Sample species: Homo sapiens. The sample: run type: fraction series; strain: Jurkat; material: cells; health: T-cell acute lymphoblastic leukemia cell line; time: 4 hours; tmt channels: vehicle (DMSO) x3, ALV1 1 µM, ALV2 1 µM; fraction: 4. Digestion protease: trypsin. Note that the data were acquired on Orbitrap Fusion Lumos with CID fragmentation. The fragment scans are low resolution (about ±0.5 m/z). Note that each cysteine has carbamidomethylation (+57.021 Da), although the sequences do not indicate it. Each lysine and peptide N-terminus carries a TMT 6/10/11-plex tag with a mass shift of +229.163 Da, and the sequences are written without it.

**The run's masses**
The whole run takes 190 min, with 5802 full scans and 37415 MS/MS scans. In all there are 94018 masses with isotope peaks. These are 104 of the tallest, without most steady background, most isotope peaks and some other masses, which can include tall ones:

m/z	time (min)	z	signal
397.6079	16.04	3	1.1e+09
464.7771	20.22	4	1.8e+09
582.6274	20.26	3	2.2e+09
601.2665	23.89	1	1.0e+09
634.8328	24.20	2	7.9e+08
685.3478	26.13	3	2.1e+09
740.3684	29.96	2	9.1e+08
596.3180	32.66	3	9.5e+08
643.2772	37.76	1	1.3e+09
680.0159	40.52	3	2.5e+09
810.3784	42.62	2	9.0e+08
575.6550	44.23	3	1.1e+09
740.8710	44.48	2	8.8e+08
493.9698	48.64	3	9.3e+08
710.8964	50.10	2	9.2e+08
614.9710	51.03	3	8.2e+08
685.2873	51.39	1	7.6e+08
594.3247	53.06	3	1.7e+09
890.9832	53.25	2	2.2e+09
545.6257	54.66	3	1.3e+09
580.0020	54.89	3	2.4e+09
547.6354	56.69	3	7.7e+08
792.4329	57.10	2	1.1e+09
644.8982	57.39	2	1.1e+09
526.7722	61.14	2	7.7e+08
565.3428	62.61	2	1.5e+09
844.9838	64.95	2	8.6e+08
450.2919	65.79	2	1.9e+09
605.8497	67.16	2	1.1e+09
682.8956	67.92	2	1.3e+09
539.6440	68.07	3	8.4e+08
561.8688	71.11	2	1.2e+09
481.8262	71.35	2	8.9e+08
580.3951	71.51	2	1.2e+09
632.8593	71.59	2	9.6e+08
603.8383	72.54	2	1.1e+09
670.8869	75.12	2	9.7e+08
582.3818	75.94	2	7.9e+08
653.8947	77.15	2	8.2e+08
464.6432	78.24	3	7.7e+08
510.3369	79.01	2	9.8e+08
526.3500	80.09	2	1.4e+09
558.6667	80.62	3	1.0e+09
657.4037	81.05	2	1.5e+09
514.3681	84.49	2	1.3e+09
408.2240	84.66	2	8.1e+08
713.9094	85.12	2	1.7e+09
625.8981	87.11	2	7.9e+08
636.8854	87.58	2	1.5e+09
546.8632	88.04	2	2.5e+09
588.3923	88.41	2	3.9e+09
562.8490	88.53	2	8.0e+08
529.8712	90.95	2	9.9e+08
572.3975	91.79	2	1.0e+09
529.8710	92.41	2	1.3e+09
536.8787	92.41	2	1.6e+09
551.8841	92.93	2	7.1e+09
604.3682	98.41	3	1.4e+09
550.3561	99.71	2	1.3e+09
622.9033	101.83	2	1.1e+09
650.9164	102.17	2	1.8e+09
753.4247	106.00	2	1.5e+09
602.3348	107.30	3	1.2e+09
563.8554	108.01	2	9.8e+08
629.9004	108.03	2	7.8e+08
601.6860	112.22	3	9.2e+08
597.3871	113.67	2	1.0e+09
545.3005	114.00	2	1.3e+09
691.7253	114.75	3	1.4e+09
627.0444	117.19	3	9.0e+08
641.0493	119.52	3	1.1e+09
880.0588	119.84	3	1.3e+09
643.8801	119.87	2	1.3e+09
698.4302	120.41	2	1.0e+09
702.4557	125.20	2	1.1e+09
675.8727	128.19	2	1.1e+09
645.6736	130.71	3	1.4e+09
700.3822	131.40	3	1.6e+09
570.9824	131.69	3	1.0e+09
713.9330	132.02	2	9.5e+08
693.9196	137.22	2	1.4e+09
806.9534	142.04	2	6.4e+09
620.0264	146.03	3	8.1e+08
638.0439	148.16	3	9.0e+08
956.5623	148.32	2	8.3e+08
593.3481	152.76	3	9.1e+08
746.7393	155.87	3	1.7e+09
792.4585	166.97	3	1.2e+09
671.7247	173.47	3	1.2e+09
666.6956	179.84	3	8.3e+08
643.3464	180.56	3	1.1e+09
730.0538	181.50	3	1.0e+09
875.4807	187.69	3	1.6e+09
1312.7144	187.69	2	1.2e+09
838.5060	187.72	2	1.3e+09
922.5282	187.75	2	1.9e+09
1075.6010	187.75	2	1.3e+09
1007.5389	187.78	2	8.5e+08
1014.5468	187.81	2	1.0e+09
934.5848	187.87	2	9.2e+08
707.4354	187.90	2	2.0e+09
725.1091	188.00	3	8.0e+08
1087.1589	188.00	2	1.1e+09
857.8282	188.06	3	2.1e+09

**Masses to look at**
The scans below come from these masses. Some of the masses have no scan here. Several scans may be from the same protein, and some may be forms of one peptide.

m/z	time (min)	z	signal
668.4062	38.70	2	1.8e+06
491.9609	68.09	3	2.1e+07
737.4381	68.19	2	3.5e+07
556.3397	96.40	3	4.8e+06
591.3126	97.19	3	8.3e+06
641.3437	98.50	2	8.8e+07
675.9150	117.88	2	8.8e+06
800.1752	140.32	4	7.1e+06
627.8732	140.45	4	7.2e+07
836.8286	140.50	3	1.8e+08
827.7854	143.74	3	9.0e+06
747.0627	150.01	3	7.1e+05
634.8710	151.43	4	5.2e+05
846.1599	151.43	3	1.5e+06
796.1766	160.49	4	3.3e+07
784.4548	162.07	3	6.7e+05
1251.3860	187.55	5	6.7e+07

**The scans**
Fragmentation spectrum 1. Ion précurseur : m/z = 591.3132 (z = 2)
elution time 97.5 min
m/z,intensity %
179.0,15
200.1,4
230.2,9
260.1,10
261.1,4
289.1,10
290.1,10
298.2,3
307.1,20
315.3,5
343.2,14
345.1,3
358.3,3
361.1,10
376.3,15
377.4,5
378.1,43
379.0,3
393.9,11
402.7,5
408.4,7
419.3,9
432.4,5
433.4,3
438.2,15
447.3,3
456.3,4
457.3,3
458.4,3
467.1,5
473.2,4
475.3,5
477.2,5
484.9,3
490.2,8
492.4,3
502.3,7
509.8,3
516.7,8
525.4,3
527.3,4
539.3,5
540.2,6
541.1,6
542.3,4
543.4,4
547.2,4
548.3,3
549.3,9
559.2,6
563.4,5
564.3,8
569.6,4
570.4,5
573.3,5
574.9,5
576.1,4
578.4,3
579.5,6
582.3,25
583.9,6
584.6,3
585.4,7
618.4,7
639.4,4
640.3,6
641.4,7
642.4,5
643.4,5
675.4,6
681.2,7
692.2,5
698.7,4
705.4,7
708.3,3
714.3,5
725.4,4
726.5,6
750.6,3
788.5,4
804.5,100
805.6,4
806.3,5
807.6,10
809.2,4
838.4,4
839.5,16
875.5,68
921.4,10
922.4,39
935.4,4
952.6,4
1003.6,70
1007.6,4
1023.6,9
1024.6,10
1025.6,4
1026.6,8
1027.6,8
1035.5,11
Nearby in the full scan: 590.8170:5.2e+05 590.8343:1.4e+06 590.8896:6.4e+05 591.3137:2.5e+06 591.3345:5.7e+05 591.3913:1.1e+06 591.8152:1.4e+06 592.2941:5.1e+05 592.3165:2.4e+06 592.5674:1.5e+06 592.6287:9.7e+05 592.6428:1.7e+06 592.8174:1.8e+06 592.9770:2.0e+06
Interpretation: LFQSVAQC (0.99)
From: CCR4-NOT transcription complex subunit 1 (CNOT1, A5YKK6)
Peak annotations: 179.0 is y1; 307.1 is y2; 378.1 is y3; 477.2 is y4; 564.3 is y5; 692.2 is y6; 839.5 is y7; 343.2 is b1; 490.2 is b2; 618.4 is b3; 705.4 is b4; 804.5 is b5; 875.5 is b6; 1003.6 is b7; 289.1 is y2-H2O; 290.1 is y2-NH3; 361.1 is y3-NH3; 547.2 is y5-NH3; 315.3 is a1; 582.3 is prec-H2O^2; 379.0 is y3 M+1; 805.6 is b5 M+1

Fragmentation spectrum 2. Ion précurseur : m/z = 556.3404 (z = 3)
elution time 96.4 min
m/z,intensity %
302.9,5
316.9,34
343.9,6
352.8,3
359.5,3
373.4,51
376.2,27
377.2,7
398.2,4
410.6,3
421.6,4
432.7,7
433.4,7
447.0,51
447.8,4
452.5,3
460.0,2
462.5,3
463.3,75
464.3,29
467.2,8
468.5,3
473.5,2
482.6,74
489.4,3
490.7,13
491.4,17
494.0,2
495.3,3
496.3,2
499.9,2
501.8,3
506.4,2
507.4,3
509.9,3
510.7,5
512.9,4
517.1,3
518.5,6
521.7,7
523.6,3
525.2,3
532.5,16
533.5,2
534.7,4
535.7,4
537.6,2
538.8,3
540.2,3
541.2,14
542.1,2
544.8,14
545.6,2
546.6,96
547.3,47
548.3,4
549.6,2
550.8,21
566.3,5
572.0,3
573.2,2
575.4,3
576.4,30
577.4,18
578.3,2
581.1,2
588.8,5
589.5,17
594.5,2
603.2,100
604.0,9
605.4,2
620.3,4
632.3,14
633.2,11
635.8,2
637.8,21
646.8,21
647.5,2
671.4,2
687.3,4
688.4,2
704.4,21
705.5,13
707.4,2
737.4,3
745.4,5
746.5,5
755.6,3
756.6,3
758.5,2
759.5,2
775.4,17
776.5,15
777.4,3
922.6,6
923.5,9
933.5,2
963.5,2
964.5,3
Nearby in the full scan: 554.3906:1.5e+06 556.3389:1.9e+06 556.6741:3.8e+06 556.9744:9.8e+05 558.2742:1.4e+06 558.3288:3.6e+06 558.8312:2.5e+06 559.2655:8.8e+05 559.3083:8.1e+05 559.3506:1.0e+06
Interpretation: PAPHLFAQLSK (0.99)
From: CCR4-NOT transcription complex subunit 1 (CNOT1, A5YKK6)
Peak annotations: 376.2 is y1; 463.3 is y2; 576.4 is y3; 704.4 is y4; 775.4 is y5; 922.6 is y6; 398.2 is b2; 495.3 is b3; 632.3 is b4; 316.9 is b4^2; 745.4 is b5; 373.4 is b5^2; 447.0 is b6^2; 963.5 is b7; 482.6 is b7^2; 546.6 is b8^2; 603.2 is b9^2; 646.8 is b10^2; 377.2 is y1 M+1; 464.3 is y2 M+1

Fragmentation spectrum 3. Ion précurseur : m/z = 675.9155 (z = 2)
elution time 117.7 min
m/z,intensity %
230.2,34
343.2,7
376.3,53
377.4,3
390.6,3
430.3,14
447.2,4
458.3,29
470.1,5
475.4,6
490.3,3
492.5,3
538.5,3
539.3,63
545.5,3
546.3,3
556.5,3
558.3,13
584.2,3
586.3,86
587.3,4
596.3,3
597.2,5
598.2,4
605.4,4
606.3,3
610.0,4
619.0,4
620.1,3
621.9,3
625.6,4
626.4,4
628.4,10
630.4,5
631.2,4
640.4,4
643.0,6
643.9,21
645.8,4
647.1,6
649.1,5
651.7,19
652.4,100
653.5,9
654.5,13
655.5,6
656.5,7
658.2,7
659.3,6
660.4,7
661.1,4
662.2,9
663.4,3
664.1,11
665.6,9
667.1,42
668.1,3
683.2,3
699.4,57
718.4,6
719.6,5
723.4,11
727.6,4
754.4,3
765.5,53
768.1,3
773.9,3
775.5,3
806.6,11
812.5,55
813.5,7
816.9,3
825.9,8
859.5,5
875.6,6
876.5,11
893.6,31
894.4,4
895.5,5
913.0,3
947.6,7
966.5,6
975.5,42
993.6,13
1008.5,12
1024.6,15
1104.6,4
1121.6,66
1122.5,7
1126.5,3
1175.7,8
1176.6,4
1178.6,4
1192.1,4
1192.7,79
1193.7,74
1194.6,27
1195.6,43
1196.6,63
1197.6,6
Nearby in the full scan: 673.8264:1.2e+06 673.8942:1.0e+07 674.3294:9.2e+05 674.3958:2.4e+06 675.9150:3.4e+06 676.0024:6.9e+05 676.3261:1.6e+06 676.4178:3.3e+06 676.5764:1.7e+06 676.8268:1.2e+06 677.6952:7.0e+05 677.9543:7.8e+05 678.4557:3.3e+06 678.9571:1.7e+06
Interpretation: PMQILYK (0.99)
From: CCR4-NOT transcription complex subunit 1 (CNOT1, A5YKK6)
Peak annotations: 376.3 is y1; 539.3 is y2; 652.4 is y3; 765.5 is y4; 893.6 is y5; 1024.6 is y6; 458.3 is b2; 586.3 is b3; 699.4 is b4; 812.5 is b5; 975.5 is b6; 875.6 is y5-H2O; 876.5 is y5-NH3; 430.3 is a2; 558.3 is a3; 947.6 is a6; 667.1 is prec-H2O^2; 377.4 is y1 M+1; 587.3 is b3 M+1; 653.5 is y3 M+1; 813.5 is b5 M+1; 894.4 is y5 M+1

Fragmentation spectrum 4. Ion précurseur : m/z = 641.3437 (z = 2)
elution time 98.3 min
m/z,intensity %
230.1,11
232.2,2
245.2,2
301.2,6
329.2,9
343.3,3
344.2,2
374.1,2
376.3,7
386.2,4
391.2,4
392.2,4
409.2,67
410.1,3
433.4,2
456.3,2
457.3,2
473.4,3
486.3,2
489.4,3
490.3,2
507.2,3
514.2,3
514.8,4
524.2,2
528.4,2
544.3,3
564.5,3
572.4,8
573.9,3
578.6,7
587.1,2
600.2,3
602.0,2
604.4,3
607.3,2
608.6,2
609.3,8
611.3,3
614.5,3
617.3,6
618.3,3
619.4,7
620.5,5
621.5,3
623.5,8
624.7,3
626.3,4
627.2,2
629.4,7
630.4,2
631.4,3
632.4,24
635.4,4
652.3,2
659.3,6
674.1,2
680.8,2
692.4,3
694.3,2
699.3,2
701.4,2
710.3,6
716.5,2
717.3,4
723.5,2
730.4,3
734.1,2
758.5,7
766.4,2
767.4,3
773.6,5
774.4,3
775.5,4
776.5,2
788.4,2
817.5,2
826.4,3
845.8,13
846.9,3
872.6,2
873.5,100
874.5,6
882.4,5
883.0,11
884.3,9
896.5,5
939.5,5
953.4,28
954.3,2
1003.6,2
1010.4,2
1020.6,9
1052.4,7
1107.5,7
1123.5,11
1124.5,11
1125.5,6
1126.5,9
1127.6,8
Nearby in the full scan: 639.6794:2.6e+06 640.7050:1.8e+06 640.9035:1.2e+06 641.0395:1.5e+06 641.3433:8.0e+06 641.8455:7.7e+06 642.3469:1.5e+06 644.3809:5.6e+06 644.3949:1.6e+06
Interpretation: VGWSVDFSR (0.99)
From: Heterogeneous nuclear ribonucleoprotein U-like protein 2 (HNRNPUL2, Q1KMD3)
Peak annotations: 409.2 is y3; 524.2 is y4; 710.3 is y6; 896.5 is y7; 953.4 is y8; 329.2 is b1; 386.2 is b2; 572.4 is b3; 659.3 is b4; 758.5 is b5; 873.5 is b6; 1020.6 is b7; 1107.5 is b8; 391.2 is y3-H2O; 507.2 is y4-NH3; 692.4 is y6-H2O; 301.2 is a1; 544.3 is a3; 631.4 is a4; 632.4 is prec-H2O^2; 410.1 is y3 M+1; 874.5 is b6 M+1; 954.3 is y8 M+1

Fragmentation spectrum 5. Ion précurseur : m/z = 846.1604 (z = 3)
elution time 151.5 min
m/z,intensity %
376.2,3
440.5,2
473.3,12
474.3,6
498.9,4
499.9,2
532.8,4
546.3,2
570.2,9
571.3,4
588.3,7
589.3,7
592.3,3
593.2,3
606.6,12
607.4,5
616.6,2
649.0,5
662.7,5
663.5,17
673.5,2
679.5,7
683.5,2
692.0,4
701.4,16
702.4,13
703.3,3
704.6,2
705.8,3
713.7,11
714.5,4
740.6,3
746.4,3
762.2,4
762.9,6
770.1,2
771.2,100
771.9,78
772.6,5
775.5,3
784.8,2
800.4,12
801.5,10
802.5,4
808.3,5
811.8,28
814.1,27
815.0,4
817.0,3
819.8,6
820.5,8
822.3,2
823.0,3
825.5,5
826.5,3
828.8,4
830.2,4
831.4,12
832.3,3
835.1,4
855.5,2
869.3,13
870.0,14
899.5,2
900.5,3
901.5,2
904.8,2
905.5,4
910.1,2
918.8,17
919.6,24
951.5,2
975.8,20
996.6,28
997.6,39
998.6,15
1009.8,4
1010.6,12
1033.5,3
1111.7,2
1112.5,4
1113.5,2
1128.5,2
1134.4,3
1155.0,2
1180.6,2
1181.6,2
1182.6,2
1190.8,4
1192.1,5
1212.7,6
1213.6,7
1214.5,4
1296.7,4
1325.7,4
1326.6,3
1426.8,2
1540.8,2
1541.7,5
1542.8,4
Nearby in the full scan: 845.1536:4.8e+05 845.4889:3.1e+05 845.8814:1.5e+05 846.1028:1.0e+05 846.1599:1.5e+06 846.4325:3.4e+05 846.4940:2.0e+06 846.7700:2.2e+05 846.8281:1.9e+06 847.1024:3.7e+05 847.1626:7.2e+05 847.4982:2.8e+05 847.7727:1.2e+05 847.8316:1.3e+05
Interpretation: KYEQGFITDPVVLS[Formyl]PK (0.90)
From: Inosine-5'-monophosphate dehydrogenase 2 (IMPDH2, P12268)
Peak annotations: 376.2 is y1; 473.3 is y2; 588.3 is y3; 701.4 is y4; 800.4 is y5; 996.6 is y7; 1111.7 is y8; 1212.7 is y9; 1325.7 is y10; 663.5 is y10^2; 975.8 is y15^2; 532.8 is b5^2; 713.7 is b8^2; 1540.8 is b9; 771.2 is b9^2; 869.3 is b11^2; 918.8 is b12^2; 570.2 is y3-H2O; 606.6 is b6^2 or y9^2; 1326.6 is y10 M+1

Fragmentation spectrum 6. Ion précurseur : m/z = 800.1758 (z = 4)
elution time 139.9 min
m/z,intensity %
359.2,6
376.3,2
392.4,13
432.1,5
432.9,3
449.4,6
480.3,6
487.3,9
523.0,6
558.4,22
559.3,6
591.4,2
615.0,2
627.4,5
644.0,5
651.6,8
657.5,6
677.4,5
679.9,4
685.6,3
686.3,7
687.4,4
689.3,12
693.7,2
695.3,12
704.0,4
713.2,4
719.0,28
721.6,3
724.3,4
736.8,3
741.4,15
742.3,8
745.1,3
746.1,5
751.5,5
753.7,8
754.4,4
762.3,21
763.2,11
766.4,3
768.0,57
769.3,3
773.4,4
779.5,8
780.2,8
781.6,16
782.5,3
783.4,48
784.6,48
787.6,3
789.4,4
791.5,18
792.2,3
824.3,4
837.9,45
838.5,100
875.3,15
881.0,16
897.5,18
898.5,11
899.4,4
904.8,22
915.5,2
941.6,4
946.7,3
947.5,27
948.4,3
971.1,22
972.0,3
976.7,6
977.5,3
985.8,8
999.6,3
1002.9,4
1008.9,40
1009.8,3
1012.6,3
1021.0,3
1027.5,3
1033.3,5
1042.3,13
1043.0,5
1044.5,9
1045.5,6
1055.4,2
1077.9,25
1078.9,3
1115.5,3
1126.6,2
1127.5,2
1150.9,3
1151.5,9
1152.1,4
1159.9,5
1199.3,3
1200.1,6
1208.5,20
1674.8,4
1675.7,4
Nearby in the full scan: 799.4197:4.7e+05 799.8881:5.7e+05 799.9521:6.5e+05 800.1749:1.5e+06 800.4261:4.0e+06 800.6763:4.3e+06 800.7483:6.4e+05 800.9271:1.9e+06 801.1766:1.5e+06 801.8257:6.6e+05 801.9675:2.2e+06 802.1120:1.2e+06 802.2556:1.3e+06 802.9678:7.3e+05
Interpretation: CITELEQHLHAIPPTLAM[Oxidation]NPQAQALR (0.99)
From: CCR4-NOT transcription complex subunit 1 (CNOT1, A5YKK6)
Peak annotations: 359.2 is y3; 487.3 is y4; 558.4 is y5; 686.3 is y6; 783.4 is y7; 392.4 is y7^2; 897.5 is y8; 1044.5 is y9; 1115.5 is y10; 781.6 is b11^2; 1674.8 is b12; 837.9 is b12^2; 985.8 is b15^2; 1042.3 is b16^2; 695.3 is b16^3; 1077.9 is b17^2; 719.0 is b17^3; 1151.5 is b18^2; 768.0 is b18^3; 1208.5 is b19^2; 881.0 is b21^3; 904.8 is b22^3; 1008.9 is b25^3; 1027.5 is y9-NH3; 753.7 is y14-H2O^2; 947.5 is b23^3 or a6; 559.3 is y5 M+1; 687.4 is y6 M+1; 898.5 is y8 M+1; 1045.5 is y9 M+1; 1675.7 is b12 M+1

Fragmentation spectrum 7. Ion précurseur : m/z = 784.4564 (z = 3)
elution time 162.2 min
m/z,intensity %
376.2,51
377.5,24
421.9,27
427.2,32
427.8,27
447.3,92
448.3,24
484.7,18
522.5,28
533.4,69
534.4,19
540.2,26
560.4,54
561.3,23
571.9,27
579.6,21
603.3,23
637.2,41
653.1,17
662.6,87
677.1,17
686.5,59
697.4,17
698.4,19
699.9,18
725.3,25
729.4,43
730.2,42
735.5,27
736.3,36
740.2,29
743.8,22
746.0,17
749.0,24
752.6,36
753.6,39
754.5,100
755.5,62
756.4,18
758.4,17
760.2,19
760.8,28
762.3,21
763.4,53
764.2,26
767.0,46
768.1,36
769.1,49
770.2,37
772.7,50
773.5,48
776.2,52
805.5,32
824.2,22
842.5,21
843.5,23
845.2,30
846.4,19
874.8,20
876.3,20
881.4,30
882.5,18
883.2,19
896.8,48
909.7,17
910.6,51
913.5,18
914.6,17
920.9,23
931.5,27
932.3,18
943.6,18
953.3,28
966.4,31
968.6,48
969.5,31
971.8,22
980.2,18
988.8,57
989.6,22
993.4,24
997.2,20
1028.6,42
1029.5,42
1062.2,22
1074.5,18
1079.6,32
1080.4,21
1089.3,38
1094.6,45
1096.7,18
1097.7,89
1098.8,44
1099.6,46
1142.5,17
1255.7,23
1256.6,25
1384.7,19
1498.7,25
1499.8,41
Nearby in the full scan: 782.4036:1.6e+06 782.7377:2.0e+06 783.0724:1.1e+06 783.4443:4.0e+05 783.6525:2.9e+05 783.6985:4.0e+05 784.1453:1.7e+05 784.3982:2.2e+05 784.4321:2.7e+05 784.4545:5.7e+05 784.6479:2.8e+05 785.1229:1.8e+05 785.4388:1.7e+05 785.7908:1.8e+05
Interpretation: FGVPVIADGGIQN[Deamidated]VGHIAK (0.90)
From: Inosine-5'-monophosphate dehydrogenase 2 (IMPDH2, P12268)
Peak annotations: 376.2 is y1; 447.3 is y2; 560.4 is y3; 697.4 is y4; 754.5 is y5; 968.6 is y7; 1096.7 is y8; 662.6 is y11^2; 533.4 is b3; 729.4 is b5; 842.5 is b6; 913.5 is b7; 1028.6 is b8; 1142.5 is b10; 571.9 is b10^2; 1255.7 is b11; 1498.7 is b13; 896.8 is b16^2; 953.3 is b17^2; 988.8 is b18^2; 448.3 is y2 M+1; 534.4 is b3 M+1; 561.3 is y3 M+1; 969.5 is y7 M+1

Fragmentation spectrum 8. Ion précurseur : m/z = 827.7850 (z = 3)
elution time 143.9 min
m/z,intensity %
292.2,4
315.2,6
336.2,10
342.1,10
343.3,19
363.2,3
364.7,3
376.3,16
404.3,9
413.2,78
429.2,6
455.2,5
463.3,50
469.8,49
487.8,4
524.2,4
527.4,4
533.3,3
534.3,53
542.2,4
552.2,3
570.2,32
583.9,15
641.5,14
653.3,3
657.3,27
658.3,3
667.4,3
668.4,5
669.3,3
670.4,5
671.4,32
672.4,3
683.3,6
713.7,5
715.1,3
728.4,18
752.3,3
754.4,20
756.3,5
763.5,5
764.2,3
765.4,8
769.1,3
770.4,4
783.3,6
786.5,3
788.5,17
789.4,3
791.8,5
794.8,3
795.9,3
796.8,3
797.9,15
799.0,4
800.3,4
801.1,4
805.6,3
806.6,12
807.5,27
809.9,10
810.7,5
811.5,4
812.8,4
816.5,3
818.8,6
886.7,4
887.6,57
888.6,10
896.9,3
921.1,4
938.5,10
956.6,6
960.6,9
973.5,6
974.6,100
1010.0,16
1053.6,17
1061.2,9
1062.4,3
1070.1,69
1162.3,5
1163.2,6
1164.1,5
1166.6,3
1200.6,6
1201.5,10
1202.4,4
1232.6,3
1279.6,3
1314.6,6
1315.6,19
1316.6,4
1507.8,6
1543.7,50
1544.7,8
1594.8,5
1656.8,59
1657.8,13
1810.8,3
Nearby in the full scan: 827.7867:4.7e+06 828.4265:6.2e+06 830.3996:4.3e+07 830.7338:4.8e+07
Interpretation: IPSNFVSPEDLDIPGHASK (0.99)
From: Tyrosine-protein phosphatase non-receptor type 7 (PTPN7, P35236)
Peak annotations: 376.3 is y1; 463.3 is y2; 534.3 is y3; 671.4 is y4; 336.2 is y4^2; 728.4 is y5; 364.7 is y5^2; 413.2 is y6^2; 938.5 is y7; 469.8 is y7^2; 1166.6 is y9; 583.9 is y9^2; 1507.8 is y12; 754.4 is y12^2; 1594.8 is y13; 797.9 is y13^2; 921.1 is y15^2; 1070.1 is y18^2; 343.3 is b1; 527.4 is b3; 788.5 is b5; 887.6 is b6; 1200.6 is b9; 1315.6 is b10; 1543.7 is b12; 1656.8 is b13; 1810.8 is b15; 1010.0 is b17^2; 653.3 is y4-H2O; 807.5 is y6-H2O; 1061.2 is y18-H2O^2; 770.4 is b5-H2O; 956.6 is b7-H2O; 896.9 is b15-H2O^2; 315.2 is a1; 641.5 is b4 or y10^2; 974.6 is b16^2 or b7; 672.4 is y4 M+1; 789.4 is b5 M+1; 888.6 is b6 M+1; 1316.6 is b10 M+1; 1544.7 is b12 M+1; 1657.8 is b13 M+1

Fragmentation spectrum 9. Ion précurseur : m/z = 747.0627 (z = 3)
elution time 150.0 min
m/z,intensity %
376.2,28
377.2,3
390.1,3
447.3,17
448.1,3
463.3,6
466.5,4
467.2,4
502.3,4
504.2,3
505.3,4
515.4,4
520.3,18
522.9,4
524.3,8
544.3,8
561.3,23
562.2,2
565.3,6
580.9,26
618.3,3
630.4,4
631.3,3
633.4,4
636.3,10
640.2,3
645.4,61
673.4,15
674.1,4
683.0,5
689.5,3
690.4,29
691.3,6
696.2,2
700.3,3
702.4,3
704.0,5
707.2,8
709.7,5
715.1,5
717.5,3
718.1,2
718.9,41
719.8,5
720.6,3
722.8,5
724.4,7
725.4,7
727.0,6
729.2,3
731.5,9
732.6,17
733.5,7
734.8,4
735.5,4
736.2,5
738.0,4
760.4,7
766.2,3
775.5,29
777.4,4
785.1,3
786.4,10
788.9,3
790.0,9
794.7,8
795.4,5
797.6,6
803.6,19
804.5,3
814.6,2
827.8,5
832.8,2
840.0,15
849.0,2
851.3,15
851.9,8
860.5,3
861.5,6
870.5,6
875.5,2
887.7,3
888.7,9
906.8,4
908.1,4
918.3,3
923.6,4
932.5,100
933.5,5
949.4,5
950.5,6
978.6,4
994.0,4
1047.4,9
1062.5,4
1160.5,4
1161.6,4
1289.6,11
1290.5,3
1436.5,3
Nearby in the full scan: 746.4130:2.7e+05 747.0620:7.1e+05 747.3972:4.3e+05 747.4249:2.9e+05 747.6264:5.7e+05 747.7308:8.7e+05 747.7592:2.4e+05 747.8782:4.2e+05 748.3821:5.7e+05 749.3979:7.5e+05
Interpretation: SM[Oxidation]TPAQADLEFLENAK (0.99)
From: Protein 4.1 (EPB41, P11171)
Peak annotations: 376.2 is y1; 447.3 is y2; 561.3 is y3; 690.4 is y4; 803.6 is y5; 950.5 is y6; 888.7 is y14^2; 565.3 is b3; 861.5 is b6; 1047.4 is b8; 524.3 is b8^2; 1160.5 is b9; 580.9 is b9^2; 1289.6 is b10; 645.4 is b10^2; 718.9 is b11^2; 775.5 is b12^2; 840.0 is b13^2; 544.3 is y3-NH3; 673.4 is y4-NH3; 786.4 is y5-NH3; 1062.5 is y7-NH3; 636.3 is b10-H2O^2; 932.5 is b15^2 or b7; 377.2 is y1 M+1; 448.1 is y2 M+1; 562.2 is y3 M+1; 691.3 is y4 M+1; 804.5 is y5 M+1; 1290.5 is b10 M+1

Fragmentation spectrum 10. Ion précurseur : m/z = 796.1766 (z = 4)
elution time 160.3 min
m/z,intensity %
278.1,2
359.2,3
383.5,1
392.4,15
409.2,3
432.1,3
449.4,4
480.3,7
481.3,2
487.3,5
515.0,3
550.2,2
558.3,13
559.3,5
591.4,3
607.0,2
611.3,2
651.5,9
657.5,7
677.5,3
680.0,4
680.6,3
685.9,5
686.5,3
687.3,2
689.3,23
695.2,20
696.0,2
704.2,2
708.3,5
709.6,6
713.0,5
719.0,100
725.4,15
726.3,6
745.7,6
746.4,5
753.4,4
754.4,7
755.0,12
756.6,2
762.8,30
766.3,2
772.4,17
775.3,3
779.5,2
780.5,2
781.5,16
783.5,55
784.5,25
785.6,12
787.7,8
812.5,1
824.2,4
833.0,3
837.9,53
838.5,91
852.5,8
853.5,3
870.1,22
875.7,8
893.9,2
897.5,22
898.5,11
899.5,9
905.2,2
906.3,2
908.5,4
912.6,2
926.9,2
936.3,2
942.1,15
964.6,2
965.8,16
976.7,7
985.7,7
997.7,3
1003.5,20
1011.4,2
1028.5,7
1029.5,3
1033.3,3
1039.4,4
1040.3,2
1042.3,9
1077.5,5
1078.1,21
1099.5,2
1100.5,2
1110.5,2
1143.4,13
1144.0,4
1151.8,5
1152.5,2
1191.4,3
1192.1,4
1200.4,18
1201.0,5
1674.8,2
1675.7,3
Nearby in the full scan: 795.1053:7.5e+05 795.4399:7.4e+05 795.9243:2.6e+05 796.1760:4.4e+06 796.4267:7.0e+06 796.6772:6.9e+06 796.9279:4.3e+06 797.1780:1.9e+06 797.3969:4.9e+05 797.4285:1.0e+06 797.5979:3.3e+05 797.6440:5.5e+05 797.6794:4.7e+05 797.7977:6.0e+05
Relative to scan 6, this peptide measures about 16.00 Da lighter. Recurring here: scan 6's b17^3, y3, y4, y5, y6, y7, y7^2 and y8. Shifted by that mass, divided by the ion's charge: that scan's b18^2 to 1143.4, b18^3 to 762.8, b19^2 to 1200.4, b25^3 to 1003.5, y9 to 1028.5.
Interpretation: CITELEQHLHAIPPTLAMNPQAQALR (0.99)
From: CCR4-NOT transcription complex subunit 1 (CNOT1, A5YKK6)
Peak annotations: 359.2 is y3; 487.3 is y4; 558.3 is y5; 686.5 is y6; 783.5 is y7; 392.4 is y7^2; 897.5 is y8; 449.4 is y8^2; 1028.5 is y9; 1099.5 is y10; 754.4 is y14^2; 677.5 is b9^2; 781.5 is b11^2; 837.9 is b12^2; 985.7 is b15^2; 1042.3 is b16^2; 695.2 is b16^3; 1077.5 is b17^2; 719.0 is b17^3; 1143.4 is b18^2; 762.8 is b18^3; 1200.4 is b19^2; 942.1 is b23^3; 965.8 is b24^3; 1003.5 is b25^3; 559.3 is y5 M+1; 784.5 is y7 M+1; 898.5 is y8 M+1; 1029.5 is y9 M+1

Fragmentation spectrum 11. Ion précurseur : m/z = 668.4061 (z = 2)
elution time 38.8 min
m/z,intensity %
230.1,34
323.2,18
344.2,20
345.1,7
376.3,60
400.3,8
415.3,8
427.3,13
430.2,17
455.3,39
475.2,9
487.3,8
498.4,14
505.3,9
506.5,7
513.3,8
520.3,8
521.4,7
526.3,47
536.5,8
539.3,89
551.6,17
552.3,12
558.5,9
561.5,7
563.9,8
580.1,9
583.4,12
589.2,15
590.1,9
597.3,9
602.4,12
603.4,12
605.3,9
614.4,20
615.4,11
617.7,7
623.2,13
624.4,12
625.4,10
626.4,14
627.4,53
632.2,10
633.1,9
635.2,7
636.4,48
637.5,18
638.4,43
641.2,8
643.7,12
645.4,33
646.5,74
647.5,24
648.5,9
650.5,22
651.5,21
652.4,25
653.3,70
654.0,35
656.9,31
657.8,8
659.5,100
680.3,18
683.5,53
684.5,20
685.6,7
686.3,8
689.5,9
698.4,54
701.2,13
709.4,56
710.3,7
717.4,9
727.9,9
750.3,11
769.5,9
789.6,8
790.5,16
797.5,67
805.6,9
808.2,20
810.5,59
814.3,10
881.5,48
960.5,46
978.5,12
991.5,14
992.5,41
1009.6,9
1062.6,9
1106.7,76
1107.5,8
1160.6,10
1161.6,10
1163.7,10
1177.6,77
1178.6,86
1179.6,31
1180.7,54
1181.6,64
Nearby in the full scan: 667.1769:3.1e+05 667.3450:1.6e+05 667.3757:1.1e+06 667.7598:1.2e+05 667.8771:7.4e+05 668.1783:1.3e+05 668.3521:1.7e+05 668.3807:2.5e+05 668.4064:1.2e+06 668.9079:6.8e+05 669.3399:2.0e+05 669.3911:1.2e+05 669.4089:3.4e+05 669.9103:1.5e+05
Interpretation: PQATAVYK (0.99)
From: Inosine-5'-monophosphate dehydrogenase 2 (IMPDH2, P12268)
Peak annotations: 376.3 is y1; 539.3 is y2; 638.4 is y3; 709.4 is y4; 810.5 is y5; 881.5 is y6; 1009.6 is y7; 505.3 is y7^2; 455.3 is b2; 526.3 is b3; 627.4 is b4; 698.4 is b5; 797.5 is b6; 960.5 is b7; 991.5 is y7-H2O; 680.3 is b5-H2O; 427.3 is a2; 498.4 is a3; 769.5 is a6; 659.5 is prec-H2O^2; 710.3 is y4 M+1

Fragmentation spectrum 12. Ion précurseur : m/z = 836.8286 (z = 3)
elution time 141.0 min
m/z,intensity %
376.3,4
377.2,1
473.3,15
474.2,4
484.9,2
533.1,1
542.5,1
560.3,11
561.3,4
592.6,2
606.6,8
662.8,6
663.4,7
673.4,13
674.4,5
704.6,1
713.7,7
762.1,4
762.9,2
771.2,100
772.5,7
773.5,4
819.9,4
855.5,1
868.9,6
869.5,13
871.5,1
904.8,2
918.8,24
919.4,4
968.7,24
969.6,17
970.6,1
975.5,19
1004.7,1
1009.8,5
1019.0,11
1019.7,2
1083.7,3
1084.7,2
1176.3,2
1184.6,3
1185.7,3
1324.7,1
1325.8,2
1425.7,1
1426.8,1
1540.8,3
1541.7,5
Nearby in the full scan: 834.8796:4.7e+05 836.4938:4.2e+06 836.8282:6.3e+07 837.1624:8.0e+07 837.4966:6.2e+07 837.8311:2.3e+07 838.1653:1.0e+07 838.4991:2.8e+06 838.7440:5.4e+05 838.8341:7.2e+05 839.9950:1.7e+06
Compared with scan 5, the neutral mass is about 28.00 Da lighter. Shared peaks include scan 5's b9, b9^2, b11^2, b12^2, y1 and y2. Moved by the same mass: scan 5's y3 to 560.3, y4 to 673.4, y7 to 968.7, y8 to 1083.7, y9 to 1184.6.
Interpretation: KYEQGFITDPVVLSPK (0.99)
From: Inosine-5'-monophosphate dehydrogenase 2 (IMPDH2, P12268)
Peak annotations: 376.3 is y1; 473.3 is y2; 560.3 is y3; 673.4 is y4; 871.5 is y6; 968.7 is y7; 1083.7 is y8; 1184.6 is y9; 606.6 is b6^2; 1324.7 is b7; 663.4 is b7^2; 1425.7 is b8; 1540.8 is b9; 771.2 is b9^2; 868.9 is b11^2; 918.8 is b12^2; 975.5 is b13^2; 1019.0 is b14^2; 762.1 is b9-H2O^2; 377.2 is y1 M+1; 474.2 is y2 M+1; 561.3 is y3 M+1; 674.4 is y4 M+1; 969.6 is y7 M+1

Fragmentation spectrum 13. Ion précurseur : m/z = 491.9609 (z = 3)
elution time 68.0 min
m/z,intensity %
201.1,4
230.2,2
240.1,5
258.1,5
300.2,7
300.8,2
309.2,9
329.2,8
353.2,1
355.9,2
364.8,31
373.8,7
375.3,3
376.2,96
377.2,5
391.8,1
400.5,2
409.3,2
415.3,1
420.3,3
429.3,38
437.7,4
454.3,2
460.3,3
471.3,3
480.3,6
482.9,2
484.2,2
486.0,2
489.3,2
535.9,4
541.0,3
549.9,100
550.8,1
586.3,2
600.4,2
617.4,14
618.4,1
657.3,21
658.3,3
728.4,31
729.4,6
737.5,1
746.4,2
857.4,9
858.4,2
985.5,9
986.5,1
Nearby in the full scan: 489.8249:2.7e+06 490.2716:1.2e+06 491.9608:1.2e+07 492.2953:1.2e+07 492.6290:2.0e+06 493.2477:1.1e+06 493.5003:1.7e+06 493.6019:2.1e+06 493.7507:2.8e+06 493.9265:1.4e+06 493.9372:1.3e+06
Interpretation: LQDAAEQLK (0.99)
From: Formin-binding protein 4 (FNBP4, Q8N3X1)
Peak annotations: 376.2 is y1; 489.3 is y2; 617.4 is y3; 309.2 is y3^2; 746.4 is y4; 373.8 is y4^2; 586.3 is b3; 657.3 is b4; 329.2 is b4^2; 728.4 is b5; 364.8 is b5^2; 857.4 is b6; 429.3 is b6^2; 985.5 is b7; 549.9 is b8^2; 600.4 is y3-NH3; 420.3 is b6-H2O^2; 541.0 is b8-H2O^2; 377.2 is y1 M+1; 618.4 is y3 M+1; 658.3 is b4 M+1; 729.4 is b5 M+1; 858.4 is b6 M+1; 986.5 is b7 M+1

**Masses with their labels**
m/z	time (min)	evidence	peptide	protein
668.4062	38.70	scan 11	PQATAVYK	IMPDH2
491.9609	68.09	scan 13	LQDAAEQLK	FNBP4
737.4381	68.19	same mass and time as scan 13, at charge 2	LQDAAEQLK	FNBP4
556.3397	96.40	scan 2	PAPHLFAQLSK	CNOT1
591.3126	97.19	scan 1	LFQSVAQC	CNOT1
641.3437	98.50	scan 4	VGWSVDFSR	HNRNPUL2
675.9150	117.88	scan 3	PMQILYK	CNOT1
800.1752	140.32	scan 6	CITELEQHLHAIPPTLAM[Oxidation]NPQAQALR	CNOT1
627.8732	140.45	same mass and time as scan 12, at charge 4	KYEQGFITDPVVLSPK	IMPDH2
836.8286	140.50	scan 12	KYEQGFITDPVVLSPK	IMPDH2
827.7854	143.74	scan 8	IPSNFVSPEDLDIPGHASK	PTPN7
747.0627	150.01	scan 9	SM[Oxidation]TPAQADLEFLENAK	EPB41
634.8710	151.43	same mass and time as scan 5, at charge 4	KYEQGFITDPVVLS[Formyl]PK	IMPDH2
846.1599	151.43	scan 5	KYEQGFITDPVVLS[Formyl]PK	IMPDH2
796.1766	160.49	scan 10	CITELEQHLHAIPPTLAMNPQAQALR	CNOT1
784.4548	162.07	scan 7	FGVPVIADGGIQN[Deamidated]VGHIAK	IMPDH2
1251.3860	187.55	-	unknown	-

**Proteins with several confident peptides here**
- Scans 1, 2, 3, 6 and 10: 4 peptides of CCR4-NOT transcription complex subunit 1 (CNOT1, A5YKK6). These scans cover residues 107-117, 1615-1640, 2087-2093 and 2352-2359 of its 2376 residues.
- Scans 5, 7, 11 and 12: 3 peptides of Inosine-5'-monophosphate dehydrogenase 2 (IMPDH2, P12268). These scans cover residues 109-124, 342-349 and 357-375 of its 514 residues.